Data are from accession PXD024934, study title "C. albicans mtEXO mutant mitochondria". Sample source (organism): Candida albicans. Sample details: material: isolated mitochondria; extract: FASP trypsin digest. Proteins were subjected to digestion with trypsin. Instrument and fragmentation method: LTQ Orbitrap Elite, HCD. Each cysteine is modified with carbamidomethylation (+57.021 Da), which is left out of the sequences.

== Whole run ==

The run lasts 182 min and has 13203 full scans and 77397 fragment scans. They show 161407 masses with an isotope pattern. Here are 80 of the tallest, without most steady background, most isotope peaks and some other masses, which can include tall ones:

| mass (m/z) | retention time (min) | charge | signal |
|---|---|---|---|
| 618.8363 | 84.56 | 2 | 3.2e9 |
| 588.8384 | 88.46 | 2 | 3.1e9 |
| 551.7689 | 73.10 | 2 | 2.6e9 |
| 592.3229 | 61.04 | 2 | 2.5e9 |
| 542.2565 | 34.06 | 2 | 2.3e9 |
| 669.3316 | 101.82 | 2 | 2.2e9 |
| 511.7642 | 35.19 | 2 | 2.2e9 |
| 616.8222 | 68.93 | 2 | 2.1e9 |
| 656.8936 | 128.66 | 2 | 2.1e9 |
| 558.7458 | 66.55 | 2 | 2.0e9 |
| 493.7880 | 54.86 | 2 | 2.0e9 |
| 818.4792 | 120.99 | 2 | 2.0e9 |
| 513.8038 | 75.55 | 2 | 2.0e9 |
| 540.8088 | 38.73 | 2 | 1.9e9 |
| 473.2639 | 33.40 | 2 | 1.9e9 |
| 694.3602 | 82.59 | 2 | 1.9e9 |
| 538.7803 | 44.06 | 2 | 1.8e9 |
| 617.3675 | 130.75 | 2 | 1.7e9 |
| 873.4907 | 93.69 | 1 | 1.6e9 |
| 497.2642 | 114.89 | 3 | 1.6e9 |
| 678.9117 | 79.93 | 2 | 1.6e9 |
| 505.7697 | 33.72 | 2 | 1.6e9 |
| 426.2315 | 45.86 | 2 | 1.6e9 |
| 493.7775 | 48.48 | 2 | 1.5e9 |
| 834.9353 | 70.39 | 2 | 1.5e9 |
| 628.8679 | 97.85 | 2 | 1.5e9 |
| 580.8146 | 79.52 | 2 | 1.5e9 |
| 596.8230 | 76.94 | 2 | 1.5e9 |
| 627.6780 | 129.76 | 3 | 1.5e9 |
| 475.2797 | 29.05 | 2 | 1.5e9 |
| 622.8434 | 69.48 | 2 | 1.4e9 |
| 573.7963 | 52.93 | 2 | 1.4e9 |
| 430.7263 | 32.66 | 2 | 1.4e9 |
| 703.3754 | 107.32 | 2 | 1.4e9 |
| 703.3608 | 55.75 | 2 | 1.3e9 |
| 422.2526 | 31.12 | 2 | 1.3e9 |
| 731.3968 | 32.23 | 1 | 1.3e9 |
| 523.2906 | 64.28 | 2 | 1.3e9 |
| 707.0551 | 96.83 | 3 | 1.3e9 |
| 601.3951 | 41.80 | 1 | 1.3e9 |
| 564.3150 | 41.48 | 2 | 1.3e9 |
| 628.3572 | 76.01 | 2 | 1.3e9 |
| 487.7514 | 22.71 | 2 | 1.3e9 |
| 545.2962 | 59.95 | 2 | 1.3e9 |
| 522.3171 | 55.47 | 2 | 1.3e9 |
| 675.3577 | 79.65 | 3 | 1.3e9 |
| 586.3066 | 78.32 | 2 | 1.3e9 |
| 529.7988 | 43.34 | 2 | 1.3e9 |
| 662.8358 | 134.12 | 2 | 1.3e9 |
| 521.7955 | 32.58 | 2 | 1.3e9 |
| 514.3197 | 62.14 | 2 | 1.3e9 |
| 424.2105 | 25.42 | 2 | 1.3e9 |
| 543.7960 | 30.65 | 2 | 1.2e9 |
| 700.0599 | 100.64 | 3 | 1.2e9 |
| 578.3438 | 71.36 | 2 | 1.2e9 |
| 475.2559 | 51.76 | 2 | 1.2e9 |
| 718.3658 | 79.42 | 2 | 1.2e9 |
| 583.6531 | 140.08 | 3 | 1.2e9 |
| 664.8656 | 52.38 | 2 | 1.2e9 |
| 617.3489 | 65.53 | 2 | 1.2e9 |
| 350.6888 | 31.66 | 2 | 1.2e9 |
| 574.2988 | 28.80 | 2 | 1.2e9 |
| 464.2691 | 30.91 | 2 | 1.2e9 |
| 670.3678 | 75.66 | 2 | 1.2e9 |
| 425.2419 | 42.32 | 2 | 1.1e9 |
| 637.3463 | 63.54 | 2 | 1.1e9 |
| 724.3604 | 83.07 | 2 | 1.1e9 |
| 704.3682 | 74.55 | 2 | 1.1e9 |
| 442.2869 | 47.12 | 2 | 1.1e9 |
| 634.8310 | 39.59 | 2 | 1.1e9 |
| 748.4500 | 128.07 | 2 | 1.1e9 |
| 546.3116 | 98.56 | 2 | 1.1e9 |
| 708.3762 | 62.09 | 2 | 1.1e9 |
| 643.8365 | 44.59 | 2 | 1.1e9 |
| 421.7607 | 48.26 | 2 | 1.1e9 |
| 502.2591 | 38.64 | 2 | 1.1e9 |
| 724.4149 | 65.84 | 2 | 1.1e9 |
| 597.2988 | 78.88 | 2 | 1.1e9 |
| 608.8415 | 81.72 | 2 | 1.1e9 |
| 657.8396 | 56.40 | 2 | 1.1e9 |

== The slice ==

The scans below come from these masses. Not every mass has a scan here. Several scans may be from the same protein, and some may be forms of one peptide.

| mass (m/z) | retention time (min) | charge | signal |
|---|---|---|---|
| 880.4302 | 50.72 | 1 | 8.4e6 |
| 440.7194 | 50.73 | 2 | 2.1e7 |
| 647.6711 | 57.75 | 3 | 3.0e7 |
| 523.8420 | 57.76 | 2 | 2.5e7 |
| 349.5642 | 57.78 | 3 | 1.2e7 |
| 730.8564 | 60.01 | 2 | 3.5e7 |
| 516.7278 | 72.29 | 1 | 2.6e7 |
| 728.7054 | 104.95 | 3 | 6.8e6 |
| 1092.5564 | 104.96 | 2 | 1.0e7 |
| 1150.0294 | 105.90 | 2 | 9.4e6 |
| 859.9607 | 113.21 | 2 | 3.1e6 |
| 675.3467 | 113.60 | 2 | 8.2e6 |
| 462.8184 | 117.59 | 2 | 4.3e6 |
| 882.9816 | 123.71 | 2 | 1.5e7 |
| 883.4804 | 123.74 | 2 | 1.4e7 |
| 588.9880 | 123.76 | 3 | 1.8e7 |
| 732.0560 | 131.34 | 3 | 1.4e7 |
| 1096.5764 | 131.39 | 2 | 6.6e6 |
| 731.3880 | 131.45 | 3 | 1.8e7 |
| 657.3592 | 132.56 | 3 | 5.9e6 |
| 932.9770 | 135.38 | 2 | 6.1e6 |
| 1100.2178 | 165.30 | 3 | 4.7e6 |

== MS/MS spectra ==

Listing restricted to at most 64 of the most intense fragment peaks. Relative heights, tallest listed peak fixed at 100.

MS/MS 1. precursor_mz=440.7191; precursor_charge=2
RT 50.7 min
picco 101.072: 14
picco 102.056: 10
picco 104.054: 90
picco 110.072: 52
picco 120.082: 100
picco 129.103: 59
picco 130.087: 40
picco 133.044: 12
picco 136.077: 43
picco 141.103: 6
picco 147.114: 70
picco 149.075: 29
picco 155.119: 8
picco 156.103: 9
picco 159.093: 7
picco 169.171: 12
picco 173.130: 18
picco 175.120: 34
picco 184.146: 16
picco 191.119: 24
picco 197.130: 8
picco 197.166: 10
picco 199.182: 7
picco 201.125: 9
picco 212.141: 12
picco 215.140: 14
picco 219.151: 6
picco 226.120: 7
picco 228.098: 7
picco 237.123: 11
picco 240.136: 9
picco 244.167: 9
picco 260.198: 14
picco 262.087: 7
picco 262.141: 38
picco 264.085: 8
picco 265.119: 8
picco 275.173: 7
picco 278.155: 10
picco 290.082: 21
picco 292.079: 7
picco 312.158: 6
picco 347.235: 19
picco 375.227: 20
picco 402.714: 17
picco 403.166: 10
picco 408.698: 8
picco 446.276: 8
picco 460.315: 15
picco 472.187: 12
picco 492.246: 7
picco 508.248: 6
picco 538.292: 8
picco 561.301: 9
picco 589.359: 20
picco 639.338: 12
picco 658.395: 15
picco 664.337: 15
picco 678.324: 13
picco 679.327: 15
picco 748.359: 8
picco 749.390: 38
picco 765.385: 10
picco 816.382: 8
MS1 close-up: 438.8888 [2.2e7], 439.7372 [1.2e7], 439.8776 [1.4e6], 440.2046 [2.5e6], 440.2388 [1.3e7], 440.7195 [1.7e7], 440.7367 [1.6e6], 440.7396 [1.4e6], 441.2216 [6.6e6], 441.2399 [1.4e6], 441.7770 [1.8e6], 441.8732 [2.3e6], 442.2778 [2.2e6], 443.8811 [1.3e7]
Top hit: MCELSLK (high)
Matched peaks: 147.114: y1; 260.198: y2; 460.315: y4; 589.359: y5; 749.390: y6; 292.079: b2; 129.103: y1-H2O; 130.087: y1-NH3; 264.085: a2; 403.166: internal-CEL; 102.056: imm. E; 104.054: imm. M; 133.044: imm. C(cam)

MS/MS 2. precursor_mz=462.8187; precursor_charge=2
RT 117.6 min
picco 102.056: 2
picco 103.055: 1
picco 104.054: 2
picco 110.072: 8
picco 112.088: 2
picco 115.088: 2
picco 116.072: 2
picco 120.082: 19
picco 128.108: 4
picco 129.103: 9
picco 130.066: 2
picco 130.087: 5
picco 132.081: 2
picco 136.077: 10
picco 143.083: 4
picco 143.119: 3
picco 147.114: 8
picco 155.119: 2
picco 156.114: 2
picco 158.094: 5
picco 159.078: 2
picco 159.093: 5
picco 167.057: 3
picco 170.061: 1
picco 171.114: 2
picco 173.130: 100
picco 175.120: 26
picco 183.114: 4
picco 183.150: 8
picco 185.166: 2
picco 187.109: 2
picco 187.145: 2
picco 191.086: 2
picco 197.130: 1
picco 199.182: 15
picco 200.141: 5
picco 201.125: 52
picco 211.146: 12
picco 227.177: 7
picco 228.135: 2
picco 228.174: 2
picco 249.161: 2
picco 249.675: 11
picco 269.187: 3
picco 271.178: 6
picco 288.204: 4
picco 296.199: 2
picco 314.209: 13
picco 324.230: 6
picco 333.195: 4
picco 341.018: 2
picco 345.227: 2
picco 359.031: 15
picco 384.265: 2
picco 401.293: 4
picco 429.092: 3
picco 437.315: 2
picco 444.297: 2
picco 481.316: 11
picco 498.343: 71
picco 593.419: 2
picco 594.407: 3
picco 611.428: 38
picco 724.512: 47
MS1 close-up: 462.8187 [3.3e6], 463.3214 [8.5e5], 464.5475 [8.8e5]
Top hit: SLILPLIR (very high)
Matched peaks: 175.120: y1; 288.204: y2; 401.293: y3; 498.343: y4; 249.675: y4^2+; 611.428: y5; 724.512: y6; 201.125: b2; 314.209: b3; 158.094: y1-NH3; 271.178: y2-NH3; 384.265: y3-NH3; 481.316: y4-NH3; 594.407: y5-NH3; 183.114: b2-H2O; 296.199: b3-H2O; 173.130: a2; 183.150: internal-LP-CO; 199.182: internal-LI-CO; 211.146: internal-LP; 227.177: internal-LI; 324.230: internal-ILP; 437.315: internal-LILP; 112.088: imm. R-NH3

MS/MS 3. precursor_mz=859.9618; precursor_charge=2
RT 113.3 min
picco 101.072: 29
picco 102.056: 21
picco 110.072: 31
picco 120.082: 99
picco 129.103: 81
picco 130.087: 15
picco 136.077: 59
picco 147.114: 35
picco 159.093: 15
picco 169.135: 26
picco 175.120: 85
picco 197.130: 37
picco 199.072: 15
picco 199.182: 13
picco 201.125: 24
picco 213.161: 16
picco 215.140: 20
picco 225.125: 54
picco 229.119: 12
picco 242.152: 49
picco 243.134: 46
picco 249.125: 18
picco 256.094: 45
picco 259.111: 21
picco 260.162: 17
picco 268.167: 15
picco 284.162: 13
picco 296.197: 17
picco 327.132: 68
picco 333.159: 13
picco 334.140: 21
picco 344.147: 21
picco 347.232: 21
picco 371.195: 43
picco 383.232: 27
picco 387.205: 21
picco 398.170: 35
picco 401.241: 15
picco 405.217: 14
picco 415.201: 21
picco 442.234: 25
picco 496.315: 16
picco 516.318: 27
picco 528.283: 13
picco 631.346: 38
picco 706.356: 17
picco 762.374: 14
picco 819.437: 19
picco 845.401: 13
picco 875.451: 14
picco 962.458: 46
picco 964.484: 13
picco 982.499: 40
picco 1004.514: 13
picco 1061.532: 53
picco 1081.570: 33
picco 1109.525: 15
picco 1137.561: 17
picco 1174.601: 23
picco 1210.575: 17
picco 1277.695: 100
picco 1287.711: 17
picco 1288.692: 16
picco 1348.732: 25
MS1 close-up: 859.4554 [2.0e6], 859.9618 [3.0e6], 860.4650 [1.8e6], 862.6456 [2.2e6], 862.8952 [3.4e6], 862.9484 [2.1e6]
Top hit: (ac)-SIQAPVVYLNTSTQR (very high)
Matched peaks: 175.120: y1; 706.356: y6; 819.437: y7; 982.499: y8; 1081.570: y9; 1277.695: y11; 1348.732: y12; 243.134: b2; 371.195: b3; 442.234: b4; 387.205: y3-NH3; 964.484: y8-H2O; 225.125: b2-H2O; 102.056: a1; 215.140: a2; 268.167: internal-APV; 296.197: internal-PVV; 101.072: imm. Q; 136.077: imm. Y

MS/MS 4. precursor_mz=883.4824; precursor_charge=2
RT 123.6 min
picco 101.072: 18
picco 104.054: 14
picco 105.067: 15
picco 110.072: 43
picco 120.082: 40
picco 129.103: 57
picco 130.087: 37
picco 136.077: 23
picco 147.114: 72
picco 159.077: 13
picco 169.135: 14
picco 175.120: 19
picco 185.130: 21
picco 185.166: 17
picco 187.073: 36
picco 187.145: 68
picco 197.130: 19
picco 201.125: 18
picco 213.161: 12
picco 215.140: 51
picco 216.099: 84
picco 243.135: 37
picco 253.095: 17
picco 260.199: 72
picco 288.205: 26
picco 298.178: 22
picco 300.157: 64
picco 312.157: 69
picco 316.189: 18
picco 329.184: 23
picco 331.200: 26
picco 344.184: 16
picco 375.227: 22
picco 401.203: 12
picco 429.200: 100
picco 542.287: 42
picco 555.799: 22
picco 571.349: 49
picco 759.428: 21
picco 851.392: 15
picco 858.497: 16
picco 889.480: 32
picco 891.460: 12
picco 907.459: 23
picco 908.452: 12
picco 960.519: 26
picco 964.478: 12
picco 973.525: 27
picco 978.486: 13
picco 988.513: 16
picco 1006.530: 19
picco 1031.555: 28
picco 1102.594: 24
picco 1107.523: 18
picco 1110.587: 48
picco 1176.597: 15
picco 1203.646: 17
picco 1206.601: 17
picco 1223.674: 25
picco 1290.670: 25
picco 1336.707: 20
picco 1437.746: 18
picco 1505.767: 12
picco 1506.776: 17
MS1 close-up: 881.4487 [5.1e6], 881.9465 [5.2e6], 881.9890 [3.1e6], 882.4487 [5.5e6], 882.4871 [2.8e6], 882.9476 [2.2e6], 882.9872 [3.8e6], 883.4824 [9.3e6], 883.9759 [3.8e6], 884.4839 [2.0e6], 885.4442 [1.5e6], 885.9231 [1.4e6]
Top hit: DALEIIHDVSTPVDIK with an M+1 precursor (very high)
Matched peaks: 147.114: y1; 260.199: y2; 375.227: y3; 571.349: y5; 759.428: y7; 858.497: y8; 973.525: y9; 1110.587: y10; 555.799: y10^2+; 1223.674: y11; 187.073: b2; 300.157: b3; 429.200: b4; 542.287: b5; 907.459: b8; 1006.530: b9; 1505.767: b14; 129.103: y1-H2O; 130.087: y1-NH3; 988.513: b9-H2O; 1176.597: b11-H2O; 159.077: a2; 401.203: a4; 169.135: internal-PV-CO; 185.130: internal-AL; 197.130: internal-PV; 215.140: internal-LE-CO; 243.135: internal-LE; 253.095: internal-HD; 298.178: internal-TPV; 312.157: internal-PVD; 110.072: imm. H; 1506.776: b14 isotope

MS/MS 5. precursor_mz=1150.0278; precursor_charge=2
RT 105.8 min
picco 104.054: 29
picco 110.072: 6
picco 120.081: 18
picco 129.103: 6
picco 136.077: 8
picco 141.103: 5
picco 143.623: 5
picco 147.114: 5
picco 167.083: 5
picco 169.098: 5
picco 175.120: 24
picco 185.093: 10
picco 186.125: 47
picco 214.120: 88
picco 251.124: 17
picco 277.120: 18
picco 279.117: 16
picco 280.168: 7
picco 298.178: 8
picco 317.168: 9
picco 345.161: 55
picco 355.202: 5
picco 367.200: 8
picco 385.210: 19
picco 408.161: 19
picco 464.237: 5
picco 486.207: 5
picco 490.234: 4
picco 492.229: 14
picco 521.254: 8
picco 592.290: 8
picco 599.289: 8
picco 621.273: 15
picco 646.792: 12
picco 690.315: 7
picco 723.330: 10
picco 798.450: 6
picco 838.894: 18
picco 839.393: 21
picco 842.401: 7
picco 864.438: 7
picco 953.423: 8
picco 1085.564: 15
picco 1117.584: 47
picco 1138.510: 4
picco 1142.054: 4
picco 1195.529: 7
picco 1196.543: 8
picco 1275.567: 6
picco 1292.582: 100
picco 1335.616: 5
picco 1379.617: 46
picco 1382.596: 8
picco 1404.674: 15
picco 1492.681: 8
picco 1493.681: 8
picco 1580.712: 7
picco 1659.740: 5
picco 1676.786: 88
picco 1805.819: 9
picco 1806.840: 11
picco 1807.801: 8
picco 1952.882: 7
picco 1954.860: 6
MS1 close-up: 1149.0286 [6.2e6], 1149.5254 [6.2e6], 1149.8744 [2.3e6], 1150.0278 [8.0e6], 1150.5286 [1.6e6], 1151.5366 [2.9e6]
Top hit: NVMFEPSLSPGGGATEMACSVR with an M+2 precursor (very high)
Matched peaks: 175.120: y1; 521.254: y4; 592.290: y5; 723.330: y6; 953.423: y8; 1138.510: y11; 1195.529: y12; 1292.582: y13; 646.792: y13^2+; 1379.617: y14; 690.315: y14^2+; 1492.681: y15; 1676.786: y17; 838.894: y17^2+; 1805.819: y18; 1952.882: y19; 214.120: b2; 345.161: b3; 492.229: b4; 621.273: b5; 1275.567: y13-NH3; 1659.740: y17-NH3; 186.125: a2; 317.168: a3; 464.237: a4; 167.083: internal-PS-H2O; 185.093: internal-PS; 251.124: internal-MF-CO; 277.120: internal-FE; 279.117: internal-MF; 280.168: internal-PSL-H2O; 298.178: internal-PSL; 355.202: internal-LSPG; 385.210: internal-PSLS; 408.161: internal-MFE; 104.054: imm. M; 120.081: imm. F; 839.393: y17^2+ isotope; 1493.681: y15 isotope

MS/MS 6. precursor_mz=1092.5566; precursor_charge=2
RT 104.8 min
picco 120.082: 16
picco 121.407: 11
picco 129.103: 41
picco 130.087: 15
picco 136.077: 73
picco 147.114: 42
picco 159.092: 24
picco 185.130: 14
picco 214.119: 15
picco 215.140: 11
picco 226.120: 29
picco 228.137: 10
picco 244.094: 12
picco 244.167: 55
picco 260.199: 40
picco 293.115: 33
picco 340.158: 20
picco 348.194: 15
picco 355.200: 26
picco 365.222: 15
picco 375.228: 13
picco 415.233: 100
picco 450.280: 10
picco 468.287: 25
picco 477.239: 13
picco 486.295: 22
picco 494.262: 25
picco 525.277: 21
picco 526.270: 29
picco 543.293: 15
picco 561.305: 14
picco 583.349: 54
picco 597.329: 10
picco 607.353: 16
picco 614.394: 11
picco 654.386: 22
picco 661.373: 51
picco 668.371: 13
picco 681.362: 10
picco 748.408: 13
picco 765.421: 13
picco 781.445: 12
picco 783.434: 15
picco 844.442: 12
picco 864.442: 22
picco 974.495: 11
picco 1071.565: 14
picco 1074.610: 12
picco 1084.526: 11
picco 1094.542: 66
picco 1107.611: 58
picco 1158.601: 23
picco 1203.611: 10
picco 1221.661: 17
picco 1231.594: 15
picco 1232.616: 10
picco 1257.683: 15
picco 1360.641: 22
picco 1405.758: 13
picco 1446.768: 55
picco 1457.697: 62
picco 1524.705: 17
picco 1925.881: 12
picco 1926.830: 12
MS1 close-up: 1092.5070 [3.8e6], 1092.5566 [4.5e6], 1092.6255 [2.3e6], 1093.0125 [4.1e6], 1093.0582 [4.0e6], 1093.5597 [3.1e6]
Top hit: ALYEFNPQNPQVEAPLEPK (very high)
Matched peaks: 147.114: y1; 244.167: y2; 486.295: y4; 583.349: y5; 654.386: y6; 783.434: y7; 1107.611: y10; 1221.661: y11; 1446.768: y13; 185.130: b2; 348.194: b3; 477.239: b4; 129.103: y1-H2O; 130.087: y1-NH3; 355.200: y3-H2O; 468.287: y4-H2O; 765.421: y7-H2O; 120.082: imm. F; 136.077: imm. Y
Further peaks fit a co-eluting peptide: NGDSDQYFVSGGIAMVQPGNK, 2+, precursor 1092.51. Ions: 415.233: y4; 543.293: y5; 844.442: y8; 1071.565: y11; 1158.601: y12

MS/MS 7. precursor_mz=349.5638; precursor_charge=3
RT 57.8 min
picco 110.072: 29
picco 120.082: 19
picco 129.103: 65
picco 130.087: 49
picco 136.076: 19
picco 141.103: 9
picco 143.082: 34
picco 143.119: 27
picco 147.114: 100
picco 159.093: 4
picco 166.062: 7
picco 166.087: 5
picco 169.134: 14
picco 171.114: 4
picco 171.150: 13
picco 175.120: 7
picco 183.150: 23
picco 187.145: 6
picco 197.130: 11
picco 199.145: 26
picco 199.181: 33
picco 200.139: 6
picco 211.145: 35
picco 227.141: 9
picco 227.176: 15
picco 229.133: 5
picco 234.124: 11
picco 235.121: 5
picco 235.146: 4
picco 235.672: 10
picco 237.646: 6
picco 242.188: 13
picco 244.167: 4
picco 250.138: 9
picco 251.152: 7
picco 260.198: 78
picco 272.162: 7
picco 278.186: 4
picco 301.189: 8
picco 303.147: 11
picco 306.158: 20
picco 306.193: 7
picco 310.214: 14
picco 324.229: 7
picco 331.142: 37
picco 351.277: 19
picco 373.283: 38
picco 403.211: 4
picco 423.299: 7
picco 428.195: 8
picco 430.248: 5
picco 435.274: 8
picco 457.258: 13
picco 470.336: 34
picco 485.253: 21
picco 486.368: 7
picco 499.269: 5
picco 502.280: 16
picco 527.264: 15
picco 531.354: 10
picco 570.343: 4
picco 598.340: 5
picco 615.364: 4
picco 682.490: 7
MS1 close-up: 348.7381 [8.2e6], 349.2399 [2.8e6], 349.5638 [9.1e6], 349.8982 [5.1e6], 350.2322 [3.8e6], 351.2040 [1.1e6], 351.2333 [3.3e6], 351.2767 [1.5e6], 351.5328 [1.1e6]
Top hit: NIHPVIIIK (very high)
Matched peaks: 147.114: y1; 260.198: y2; 373.283: y3; 187.145: y3^2+; 486.368: y4; 682.490: y6; 129.103: y1-H2O; 130.087: y1-NH3; 242.188: y2-H2O; 200.139: a2; 310.214: internal-PVI; 423.299: internal-PVII; 110.072: imm. H

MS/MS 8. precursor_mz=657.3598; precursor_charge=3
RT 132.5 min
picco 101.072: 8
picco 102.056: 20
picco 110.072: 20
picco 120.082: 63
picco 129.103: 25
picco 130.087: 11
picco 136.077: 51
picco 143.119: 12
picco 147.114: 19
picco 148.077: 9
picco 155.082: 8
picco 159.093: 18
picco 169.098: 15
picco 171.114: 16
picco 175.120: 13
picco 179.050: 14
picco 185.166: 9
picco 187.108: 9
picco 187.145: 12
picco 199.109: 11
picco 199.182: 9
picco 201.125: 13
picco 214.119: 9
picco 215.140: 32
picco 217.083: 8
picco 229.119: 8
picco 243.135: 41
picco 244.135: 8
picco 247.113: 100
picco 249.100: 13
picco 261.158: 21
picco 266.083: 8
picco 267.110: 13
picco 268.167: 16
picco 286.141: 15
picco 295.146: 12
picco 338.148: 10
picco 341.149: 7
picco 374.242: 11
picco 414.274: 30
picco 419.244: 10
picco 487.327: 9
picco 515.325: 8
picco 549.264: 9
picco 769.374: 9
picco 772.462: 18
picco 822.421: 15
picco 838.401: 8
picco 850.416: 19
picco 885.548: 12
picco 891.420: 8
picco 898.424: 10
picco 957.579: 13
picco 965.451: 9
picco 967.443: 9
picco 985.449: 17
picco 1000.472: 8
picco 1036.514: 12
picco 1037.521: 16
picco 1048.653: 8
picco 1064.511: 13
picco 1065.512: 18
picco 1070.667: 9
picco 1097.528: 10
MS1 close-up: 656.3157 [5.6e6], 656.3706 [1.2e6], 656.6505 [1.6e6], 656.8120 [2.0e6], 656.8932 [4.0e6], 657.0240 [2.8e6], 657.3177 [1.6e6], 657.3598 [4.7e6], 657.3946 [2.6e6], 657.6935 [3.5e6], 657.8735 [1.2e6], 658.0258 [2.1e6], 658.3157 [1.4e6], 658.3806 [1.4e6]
Top hit: IPGGEVTDSEVLDGILLNK with an M+1 precursor (very high)
Matched peaks: 147.114: y1; 261.158: y2; 374.242: y3; 487.327: y4; 772.462: y7; 885.548: y8; 268.167: b3; 769.374: b8; 985.449: b10; 129.103: y1-H2O; 130.087: y1-NH3; 838.401: b9-H2O; 967.443: b10-H2O; 102.056: imm. E

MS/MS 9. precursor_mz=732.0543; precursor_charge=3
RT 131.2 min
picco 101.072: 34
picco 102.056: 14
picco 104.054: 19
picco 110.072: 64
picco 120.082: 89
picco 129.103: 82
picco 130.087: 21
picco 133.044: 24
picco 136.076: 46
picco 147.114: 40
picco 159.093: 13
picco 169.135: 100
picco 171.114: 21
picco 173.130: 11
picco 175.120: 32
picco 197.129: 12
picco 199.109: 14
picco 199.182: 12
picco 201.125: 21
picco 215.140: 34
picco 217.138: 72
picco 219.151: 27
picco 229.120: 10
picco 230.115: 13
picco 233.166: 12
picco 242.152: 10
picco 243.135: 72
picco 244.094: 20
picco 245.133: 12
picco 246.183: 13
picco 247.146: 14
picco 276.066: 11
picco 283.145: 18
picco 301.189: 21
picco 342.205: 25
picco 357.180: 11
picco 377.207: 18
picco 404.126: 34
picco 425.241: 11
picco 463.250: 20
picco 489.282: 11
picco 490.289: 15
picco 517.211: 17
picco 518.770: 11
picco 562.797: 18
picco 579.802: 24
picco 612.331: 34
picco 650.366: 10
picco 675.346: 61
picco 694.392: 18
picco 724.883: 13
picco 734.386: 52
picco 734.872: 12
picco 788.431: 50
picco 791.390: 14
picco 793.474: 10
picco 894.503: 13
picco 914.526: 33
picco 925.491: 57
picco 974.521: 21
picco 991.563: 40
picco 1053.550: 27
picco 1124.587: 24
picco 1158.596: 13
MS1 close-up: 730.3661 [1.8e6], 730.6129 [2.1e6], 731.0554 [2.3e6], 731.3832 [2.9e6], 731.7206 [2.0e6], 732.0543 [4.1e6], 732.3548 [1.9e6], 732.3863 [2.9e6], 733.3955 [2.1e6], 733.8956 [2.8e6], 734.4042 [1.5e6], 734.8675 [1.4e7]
Top hit: LMCDQILEFKPDLVITEK with an M+2 precursor (high)
Matched peaks: 147.114: y1; 377.207: y3; 490.289: y4; 914.526: y8; 894.503: y15^2+; 974.521: y16^2+; 245.133: b2; 129.103: y1-H2O; 130.087: y1-NH3; 217.138: a2; 357.180: internal-DQI; 404.126: internal-CDQ; 425.241: internal-PDLV; 517.211: internal-CDQI; 101.072: imm. Q; 102.056: imm. E; 104.054: imm. M; 120.082: imm. F; 133.044: imm. C(cam)

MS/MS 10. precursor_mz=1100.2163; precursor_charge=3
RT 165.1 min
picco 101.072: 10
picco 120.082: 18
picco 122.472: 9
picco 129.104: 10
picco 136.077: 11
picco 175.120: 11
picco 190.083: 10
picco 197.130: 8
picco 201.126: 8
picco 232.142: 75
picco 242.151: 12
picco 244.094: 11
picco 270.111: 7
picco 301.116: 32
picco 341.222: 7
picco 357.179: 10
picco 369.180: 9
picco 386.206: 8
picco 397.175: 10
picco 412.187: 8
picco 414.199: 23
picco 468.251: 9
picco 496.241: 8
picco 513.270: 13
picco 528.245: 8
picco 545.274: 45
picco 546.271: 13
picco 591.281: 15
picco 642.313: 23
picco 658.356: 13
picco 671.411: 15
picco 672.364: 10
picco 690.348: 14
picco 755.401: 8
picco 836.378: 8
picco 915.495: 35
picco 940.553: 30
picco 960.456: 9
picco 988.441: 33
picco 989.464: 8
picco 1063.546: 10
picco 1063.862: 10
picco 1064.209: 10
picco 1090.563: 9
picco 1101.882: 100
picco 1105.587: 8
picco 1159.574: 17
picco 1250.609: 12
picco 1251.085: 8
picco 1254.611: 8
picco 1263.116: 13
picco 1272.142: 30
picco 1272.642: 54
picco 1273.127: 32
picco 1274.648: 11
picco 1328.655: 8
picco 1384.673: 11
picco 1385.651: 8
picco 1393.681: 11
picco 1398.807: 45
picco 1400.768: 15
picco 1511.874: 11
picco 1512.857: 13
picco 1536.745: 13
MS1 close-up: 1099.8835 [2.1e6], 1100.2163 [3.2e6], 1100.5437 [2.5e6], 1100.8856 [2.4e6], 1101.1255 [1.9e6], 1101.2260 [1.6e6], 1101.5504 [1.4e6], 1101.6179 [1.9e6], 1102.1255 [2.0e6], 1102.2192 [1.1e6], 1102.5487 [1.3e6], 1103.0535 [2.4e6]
Top hit: no confident match

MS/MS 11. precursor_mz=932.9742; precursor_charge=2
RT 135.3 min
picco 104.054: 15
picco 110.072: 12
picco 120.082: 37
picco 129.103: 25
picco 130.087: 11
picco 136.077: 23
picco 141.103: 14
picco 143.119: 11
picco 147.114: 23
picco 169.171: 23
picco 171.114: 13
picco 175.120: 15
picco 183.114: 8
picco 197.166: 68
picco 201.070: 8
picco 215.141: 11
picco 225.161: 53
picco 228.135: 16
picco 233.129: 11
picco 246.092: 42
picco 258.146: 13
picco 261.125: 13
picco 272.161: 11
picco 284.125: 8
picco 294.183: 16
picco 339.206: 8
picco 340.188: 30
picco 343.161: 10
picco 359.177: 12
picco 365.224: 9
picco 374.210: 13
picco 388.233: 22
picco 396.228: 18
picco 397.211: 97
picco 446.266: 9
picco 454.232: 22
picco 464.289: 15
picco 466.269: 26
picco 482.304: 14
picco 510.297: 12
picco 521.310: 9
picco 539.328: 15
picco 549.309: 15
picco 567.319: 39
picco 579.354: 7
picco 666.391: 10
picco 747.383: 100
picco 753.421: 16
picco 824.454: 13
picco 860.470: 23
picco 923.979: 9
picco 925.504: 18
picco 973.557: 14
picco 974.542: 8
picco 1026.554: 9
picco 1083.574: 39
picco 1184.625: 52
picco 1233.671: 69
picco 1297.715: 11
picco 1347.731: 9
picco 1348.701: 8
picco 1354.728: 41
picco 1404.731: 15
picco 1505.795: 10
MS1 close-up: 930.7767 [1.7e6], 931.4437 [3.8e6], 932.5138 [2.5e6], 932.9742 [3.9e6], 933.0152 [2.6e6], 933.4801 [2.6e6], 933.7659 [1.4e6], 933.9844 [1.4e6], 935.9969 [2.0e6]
Top hit: MNLTGNPYLIPFDVNR with an M+1 precursor (high)
Matched peaks: 175.120: y1; 388.233: y3; 747.383: y6; 860.470: y7; 973.557: y8; 1233.671: y10; 1404.731: y12; 1505.795: y13; 246.092: b2; 359.177: b3; 272.161: internal-LTG; 374.210: internal-PYL; 104.054: imm. M; 120.082: imm. F; 136.077: imm. Y

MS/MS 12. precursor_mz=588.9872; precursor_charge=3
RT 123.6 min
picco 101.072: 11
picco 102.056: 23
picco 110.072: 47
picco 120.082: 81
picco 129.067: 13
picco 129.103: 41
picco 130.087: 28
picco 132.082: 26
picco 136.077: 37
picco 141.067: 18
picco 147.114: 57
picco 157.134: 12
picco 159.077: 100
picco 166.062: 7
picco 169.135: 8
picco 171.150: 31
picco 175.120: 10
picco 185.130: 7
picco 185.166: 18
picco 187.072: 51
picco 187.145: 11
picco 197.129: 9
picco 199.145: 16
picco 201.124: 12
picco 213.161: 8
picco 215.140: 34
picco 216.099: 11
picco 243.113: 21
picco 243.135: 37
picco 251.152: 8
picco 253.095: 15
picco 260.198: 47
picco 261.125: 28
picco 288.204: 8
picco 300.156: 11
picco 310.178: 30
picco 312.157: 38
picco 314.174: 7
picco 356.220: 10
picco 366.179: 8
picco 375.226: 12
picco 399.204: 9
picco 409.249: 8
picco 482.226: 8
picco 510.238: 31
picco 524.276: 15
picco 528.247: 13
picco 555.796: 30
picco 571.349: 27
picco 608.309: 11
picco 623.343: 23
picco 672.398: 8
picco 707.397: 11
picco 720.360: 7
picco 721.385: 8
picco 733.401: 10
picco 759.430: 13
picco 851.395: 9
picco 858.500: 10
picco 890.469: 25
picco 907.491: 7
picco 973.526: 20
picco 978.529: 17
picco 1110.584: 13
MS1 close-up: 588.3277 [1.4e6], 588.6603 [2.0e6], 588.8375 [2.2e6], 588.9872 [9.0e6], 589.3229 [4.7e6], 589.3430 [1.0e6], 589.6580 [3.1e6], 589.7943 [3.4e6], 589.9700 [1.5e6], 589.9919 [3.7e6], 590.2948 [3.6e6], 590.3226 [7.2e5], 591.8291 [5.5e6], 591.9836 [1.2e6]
Top hit: DALEIIHDVSTPVDIK (very high)
Matched peaks: 147.114: y1; 260.198: y2; 375.226: y3; 571.349: y5; 672.398: y6; 759.430: y7; 858.500: y8; 973.526: y9; 1110.584: y10; 555.796: y10^2+; 733.401: y13^2+; 187.072: b2; 300.156: b3; 129.103: y1-H2O; 130.087: y1-NH3; 524.276: b5-H2O; 159.077: a2; 312.157: internal-PVD; 314.174: internal-ALE; 356.220: internal-LEI; 366.179: internal-IHD; 102.056: imm. E; 110.072: imm. H

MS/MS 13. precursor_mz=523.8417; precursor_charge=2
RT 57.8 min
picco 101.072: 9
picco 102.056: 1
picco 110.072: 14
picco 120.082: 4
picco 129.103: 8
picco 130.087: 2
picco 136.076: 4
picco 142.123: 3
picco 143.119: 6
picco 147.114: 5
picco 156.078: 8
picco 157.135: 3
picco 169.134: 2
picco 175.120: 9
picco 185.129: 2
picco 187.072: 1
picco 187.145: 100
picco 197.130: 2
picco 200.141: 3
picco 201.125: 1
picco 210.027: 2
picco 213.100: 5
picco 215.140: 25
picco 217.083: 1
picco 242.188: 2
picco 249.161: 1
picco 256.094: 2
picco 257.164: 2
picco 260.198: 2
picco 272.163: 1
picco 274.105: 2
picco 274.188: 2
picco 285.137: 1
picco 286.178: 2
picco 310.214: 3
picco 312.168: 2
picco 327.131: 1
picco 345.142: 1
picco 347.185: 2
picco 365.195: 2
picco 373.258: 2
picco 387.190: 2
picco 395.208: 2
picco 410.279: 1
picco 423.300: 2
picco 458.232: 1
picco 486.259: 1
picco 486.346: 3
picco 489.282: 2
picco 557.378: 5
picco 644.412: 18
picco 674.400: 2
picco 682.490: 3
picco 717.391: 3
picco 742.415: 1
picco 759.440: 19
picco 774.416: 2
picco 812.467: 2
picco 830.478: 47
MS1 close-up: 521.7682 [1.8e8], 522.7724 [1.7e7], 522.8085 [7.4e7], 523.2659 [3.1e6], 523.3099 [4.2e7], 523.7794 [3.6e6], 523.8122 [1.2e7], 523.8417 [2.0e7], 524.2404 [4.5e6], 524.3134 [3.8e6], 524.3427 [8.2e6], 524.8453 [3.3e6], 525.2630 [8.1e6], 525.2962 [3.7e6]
The same neutral mass as scan 7, at another charge and at about the same time. Recurring here: that scan's y1, y2 and y6.
Top hit: NIHPVIIIK (high)
Matched peaks: 147.114: y1; 260.198: y2; 682.490: y6; 410.279: y7^2+; 365.195: b3; 674.400: b6; 129.103: y1-H2O; 130.087: y1-NH3; 242.188: y2-H2O; 347.185: b3-H2O; 200.141: a2; 110.072: imm. H
Further peaks fit a co-eluting peptide: TLANSALVVR, 2+, precursor 522.32. Ions: 175.120: y1; 215.140: b2; 274.188: y2; 286.178: b3; 373.258: y3; 486.346: y4; 557.378: y5; 644.412: y6

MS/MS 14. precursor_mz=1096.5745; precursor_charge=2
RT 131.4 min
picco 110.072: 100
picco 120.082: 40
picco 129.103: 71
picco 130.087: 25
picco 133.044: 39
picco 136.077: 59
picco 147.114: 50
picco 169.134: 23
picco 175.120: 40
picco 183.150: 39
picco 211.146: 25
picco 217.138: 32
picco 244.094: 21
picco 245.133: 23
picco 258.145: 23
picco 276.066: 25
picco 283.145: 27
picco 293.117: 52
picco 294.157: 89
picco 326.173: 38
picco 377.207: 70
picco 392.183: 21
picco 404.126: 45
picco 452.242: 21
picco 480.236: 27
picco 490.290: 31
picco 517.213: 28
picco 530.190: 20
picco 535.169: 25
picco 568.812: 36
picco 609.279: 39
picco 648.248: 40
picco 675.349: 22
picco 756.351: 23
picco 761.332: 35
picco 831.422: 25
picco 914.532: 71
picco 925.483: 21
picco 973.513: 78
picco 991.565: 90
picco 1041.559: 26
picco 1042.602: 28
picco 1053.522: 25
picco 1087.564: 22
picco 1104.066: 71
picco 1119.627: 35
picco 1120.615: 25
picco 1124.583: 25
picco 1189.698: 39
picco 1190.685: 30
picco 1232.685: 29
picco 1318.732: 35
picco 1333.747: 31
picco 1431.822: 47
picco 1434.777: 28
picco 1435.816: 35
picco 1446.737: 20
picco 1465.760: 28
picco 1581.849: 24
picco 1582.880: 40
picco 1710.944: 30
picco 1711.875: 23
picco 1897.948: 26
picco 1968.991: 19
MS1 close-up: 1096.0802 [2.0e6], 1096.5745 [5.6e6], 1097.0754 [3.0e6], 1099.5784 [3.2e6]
Top hit: LMCDQILEFKPDLVITEK (very high)
Matched peaks: 147.114: y1; 377.207: y3; 490.290: y4; 914.532: y8; 1042.602: y9; 1189.698: y10; 1318.732: y11; 1431.822: y12; 245.133: b2; 648.248: b5; 761.332: b6; 129.103: y1-H2O; 130.087: y1-NH3; 258.145: y2-H2O; 217.138: a2; 1087.564: p-H2O^2+; 326.173: internal-PDL; 404.126: internal-CDQ; 517.213: internal-CDQI; 535.169: internal-MCDQ; 120.082: imm. F; 133.044: imm. C(cam)

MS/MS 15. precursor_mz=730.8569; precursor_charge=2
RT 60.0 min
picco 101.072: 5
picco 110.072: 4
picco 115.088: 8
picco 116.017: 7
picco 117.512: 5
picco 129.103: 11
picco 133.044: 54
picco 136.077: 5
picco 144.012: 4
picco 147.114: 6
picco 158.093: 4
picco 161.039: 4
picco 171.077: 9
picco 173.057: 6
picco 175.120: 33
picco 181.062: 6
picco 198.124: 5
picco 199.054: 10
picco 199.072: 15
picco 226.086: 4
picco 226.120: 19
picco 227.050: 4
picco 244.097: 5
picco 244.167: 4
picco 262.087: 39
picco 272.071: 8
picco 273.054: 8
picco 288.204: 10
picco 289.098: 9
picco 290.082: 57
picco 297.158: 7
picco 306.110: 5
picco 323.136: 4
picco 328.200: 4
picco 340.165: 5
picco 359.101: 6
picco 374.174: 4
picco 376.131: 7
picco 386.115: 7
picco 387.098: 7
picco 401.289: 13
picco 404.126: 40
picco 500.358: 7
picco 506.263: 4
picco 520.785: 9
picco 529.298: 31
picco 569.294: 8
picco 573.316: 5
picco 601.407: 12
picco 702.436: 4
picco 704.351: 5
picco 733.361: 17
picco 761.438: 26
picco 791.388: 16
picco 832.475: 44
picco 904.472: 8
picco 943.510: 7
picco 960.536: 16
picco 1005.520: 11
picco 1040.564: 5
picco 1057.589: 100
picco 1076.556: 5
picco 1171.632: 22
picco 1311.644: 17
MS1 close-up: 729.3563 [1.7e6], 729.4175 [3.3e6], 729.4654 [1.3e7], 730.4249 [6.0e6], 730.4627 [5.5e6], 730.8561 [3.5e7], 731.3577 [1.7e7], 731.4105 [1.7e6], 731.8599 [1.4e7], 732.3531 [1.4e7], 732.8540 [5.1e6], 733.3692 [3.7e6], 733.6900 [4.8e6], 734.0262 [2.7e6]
Top hit: CENPQACTVLLR (very high)
Matched peaks: 175.120: y1; 288.204: y2; 401.289: y3; 500.358: y4; 601.407: y5; 761.438: y6; 832.475: y7; 960.536: y8; 1057.589: y9; 529.298: y9^2+; 1171.632: y10; 290.082: b2; 404.126: b3; 158.093: y1-NH3; 943.510: y8-NH3; 1040.564: y9-NH3; 520.785: y9-NH3^2+; 272.071: b2-H2O; 386.115: b3-H2O; 387.098: b3-NH3; 133.044: a1; 262.087: a2; 376.131: a3; 198.124: internal-PQ-CO; 226.120: internal-PQ; 297.158: internal-PQA; 340.165: internal-NPQ; 101.072: imm. Q

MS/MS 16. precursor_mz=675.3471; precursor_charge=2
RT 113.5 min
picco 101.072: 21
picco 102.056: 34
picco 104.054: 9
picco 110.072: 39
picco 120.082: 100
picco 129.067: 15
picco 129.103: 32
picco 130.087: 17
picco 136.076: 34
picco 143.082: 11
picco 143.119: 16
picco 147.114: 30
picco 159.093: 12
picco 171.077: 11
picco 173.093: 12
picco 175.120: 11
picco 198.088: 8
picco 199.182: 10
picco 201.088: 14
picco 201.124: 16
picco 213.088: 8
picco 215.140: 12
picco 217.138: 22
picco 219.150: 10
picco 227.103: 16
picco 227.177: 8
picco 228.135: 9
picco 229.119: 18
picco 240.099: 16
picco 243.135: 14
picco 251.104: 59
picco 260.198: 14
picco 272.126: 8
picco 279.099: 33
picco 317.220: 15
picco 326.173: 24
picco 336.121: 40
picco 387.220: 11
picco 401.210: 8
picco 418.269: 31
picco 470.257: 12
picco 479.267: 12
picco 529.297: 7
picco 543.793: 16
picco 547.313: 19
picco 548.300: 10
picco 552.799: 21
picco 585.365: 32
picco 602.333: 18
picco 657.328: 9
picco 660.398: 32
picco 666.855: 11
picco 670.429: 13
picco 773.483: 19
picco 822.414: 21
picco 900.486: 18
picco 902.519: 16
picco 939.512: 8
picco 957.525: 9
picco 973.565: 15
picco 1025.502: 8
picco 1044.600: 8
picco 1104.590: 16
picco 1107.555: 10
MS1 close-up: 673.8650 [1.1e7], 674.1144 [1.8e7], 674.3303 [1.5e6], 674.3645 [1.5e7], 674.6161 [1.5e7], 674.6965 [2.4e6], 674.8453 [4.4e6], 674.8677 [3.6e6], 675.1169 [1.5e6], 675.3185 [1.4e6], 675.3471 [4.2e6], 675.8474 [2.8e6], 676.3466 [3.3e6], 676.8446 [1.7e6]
Top hit: DYGIWEPEVIK with an M+1 precursor (very high)
Matched peaks: 147.114: y1; 260.198: y2; 585.365: y5; 900.486: y7; 279.099: b2; 336.121: b3; 129.103: y1-H2O; 130.087: y1-NH3; 251.104: a2; 326.173: internal-PEV; 102.056: imm. E; 136.076: imm. Y; 159.093: imm. W

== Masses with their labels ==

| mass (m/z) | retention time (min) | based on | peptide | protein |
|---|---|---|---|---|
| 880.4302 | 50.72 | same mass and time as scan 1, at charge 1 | MCELSLK | CCT3 |
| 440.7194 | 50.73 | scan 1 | MCELSLK | CCT3 |
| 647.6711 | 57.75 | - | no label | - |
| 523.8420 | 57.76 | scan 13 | NIHPVIIIK | CCT3 |
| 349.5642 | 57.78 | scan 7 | NIHPVIIIK | CCT3 |
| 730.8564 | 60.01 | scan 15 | CENPQACTVLLR | CCT3 |
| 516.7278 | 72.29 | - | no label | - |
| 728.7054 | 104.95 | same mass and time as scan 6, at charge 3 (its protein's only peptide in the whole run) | ALYEFNPQNPQVEAPLEPK | PEX13 (rests on one peptide) |
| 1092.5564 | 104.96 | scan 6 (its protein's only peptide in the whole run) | ALYEFNPQNPQVEAPLEPK | PEX13 (rests on one peptide) |
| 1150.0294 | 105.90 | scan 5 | NVMFEPSLSPGGGATEMACSVR with an M+2 precursor | CCT3 |
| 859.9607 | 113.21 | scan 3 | (ac)-SIQAPVVYLNTSTQR | CCT3 |
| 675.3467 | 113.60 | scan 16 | DYGIWEPEVIK with an M+1 precursor | CCT3 |
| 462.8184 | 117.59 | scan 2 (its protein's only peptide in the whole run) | SLILPLIR | Sphinganine kinase (Q5A905) (rests on one peptide) |
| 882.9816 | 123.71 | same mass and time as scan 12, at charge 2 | DALEIIHDVSTPVDIK | CCT3 |
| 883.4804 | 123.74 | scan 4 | DALEIIHDVSTPVDIK with an M+1 precursor | CCT3 |
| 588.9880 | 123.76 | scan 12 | DALEIIHDVSTPVDIK | CCT3 |
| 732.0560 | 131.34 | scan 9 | LMCDQILEFKPDLVITEK with an M+2 precursor | CCT3 |
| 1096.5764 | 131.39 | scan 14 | LMCDQILEFKPDLVITEK | CCT3 |
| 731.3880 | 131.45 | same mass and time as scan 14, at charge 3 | LMCDQILEFKPDLVITEK | CCT3 |
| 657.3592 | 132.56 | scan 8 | IPGGEVTDSEVLDGILLNK with an M+1 precursor | CCT3 |
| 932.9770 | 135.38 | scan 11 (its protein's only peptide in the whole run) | MNLTGNPYLIPFDVNR with an M+1 precursor | Sphinganine kinase (Q5A905) (rests on one peptide) |
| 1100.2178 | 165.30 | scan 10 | no label | - |

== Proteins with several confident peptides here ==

- Scans 1, 3, 4, 5, 7, 8, 9, 12, 13, 14, 15 and 16: 9 peptides of T-complex protein 1 subunit gamma (CCT3, Q5AK16). These scans cover residues 2-16, 116-124, 132-147, 172-178, 204-222, 277-294, 366-377, 400-421 and 491-501 of its 529 residues.
- Scans 2 and 11: 2 peptides of Sphinganine kinase (CAALFM_C101400CA, Q5A905). These scans cover residues 62-69 and 313-328 of its 491 residues.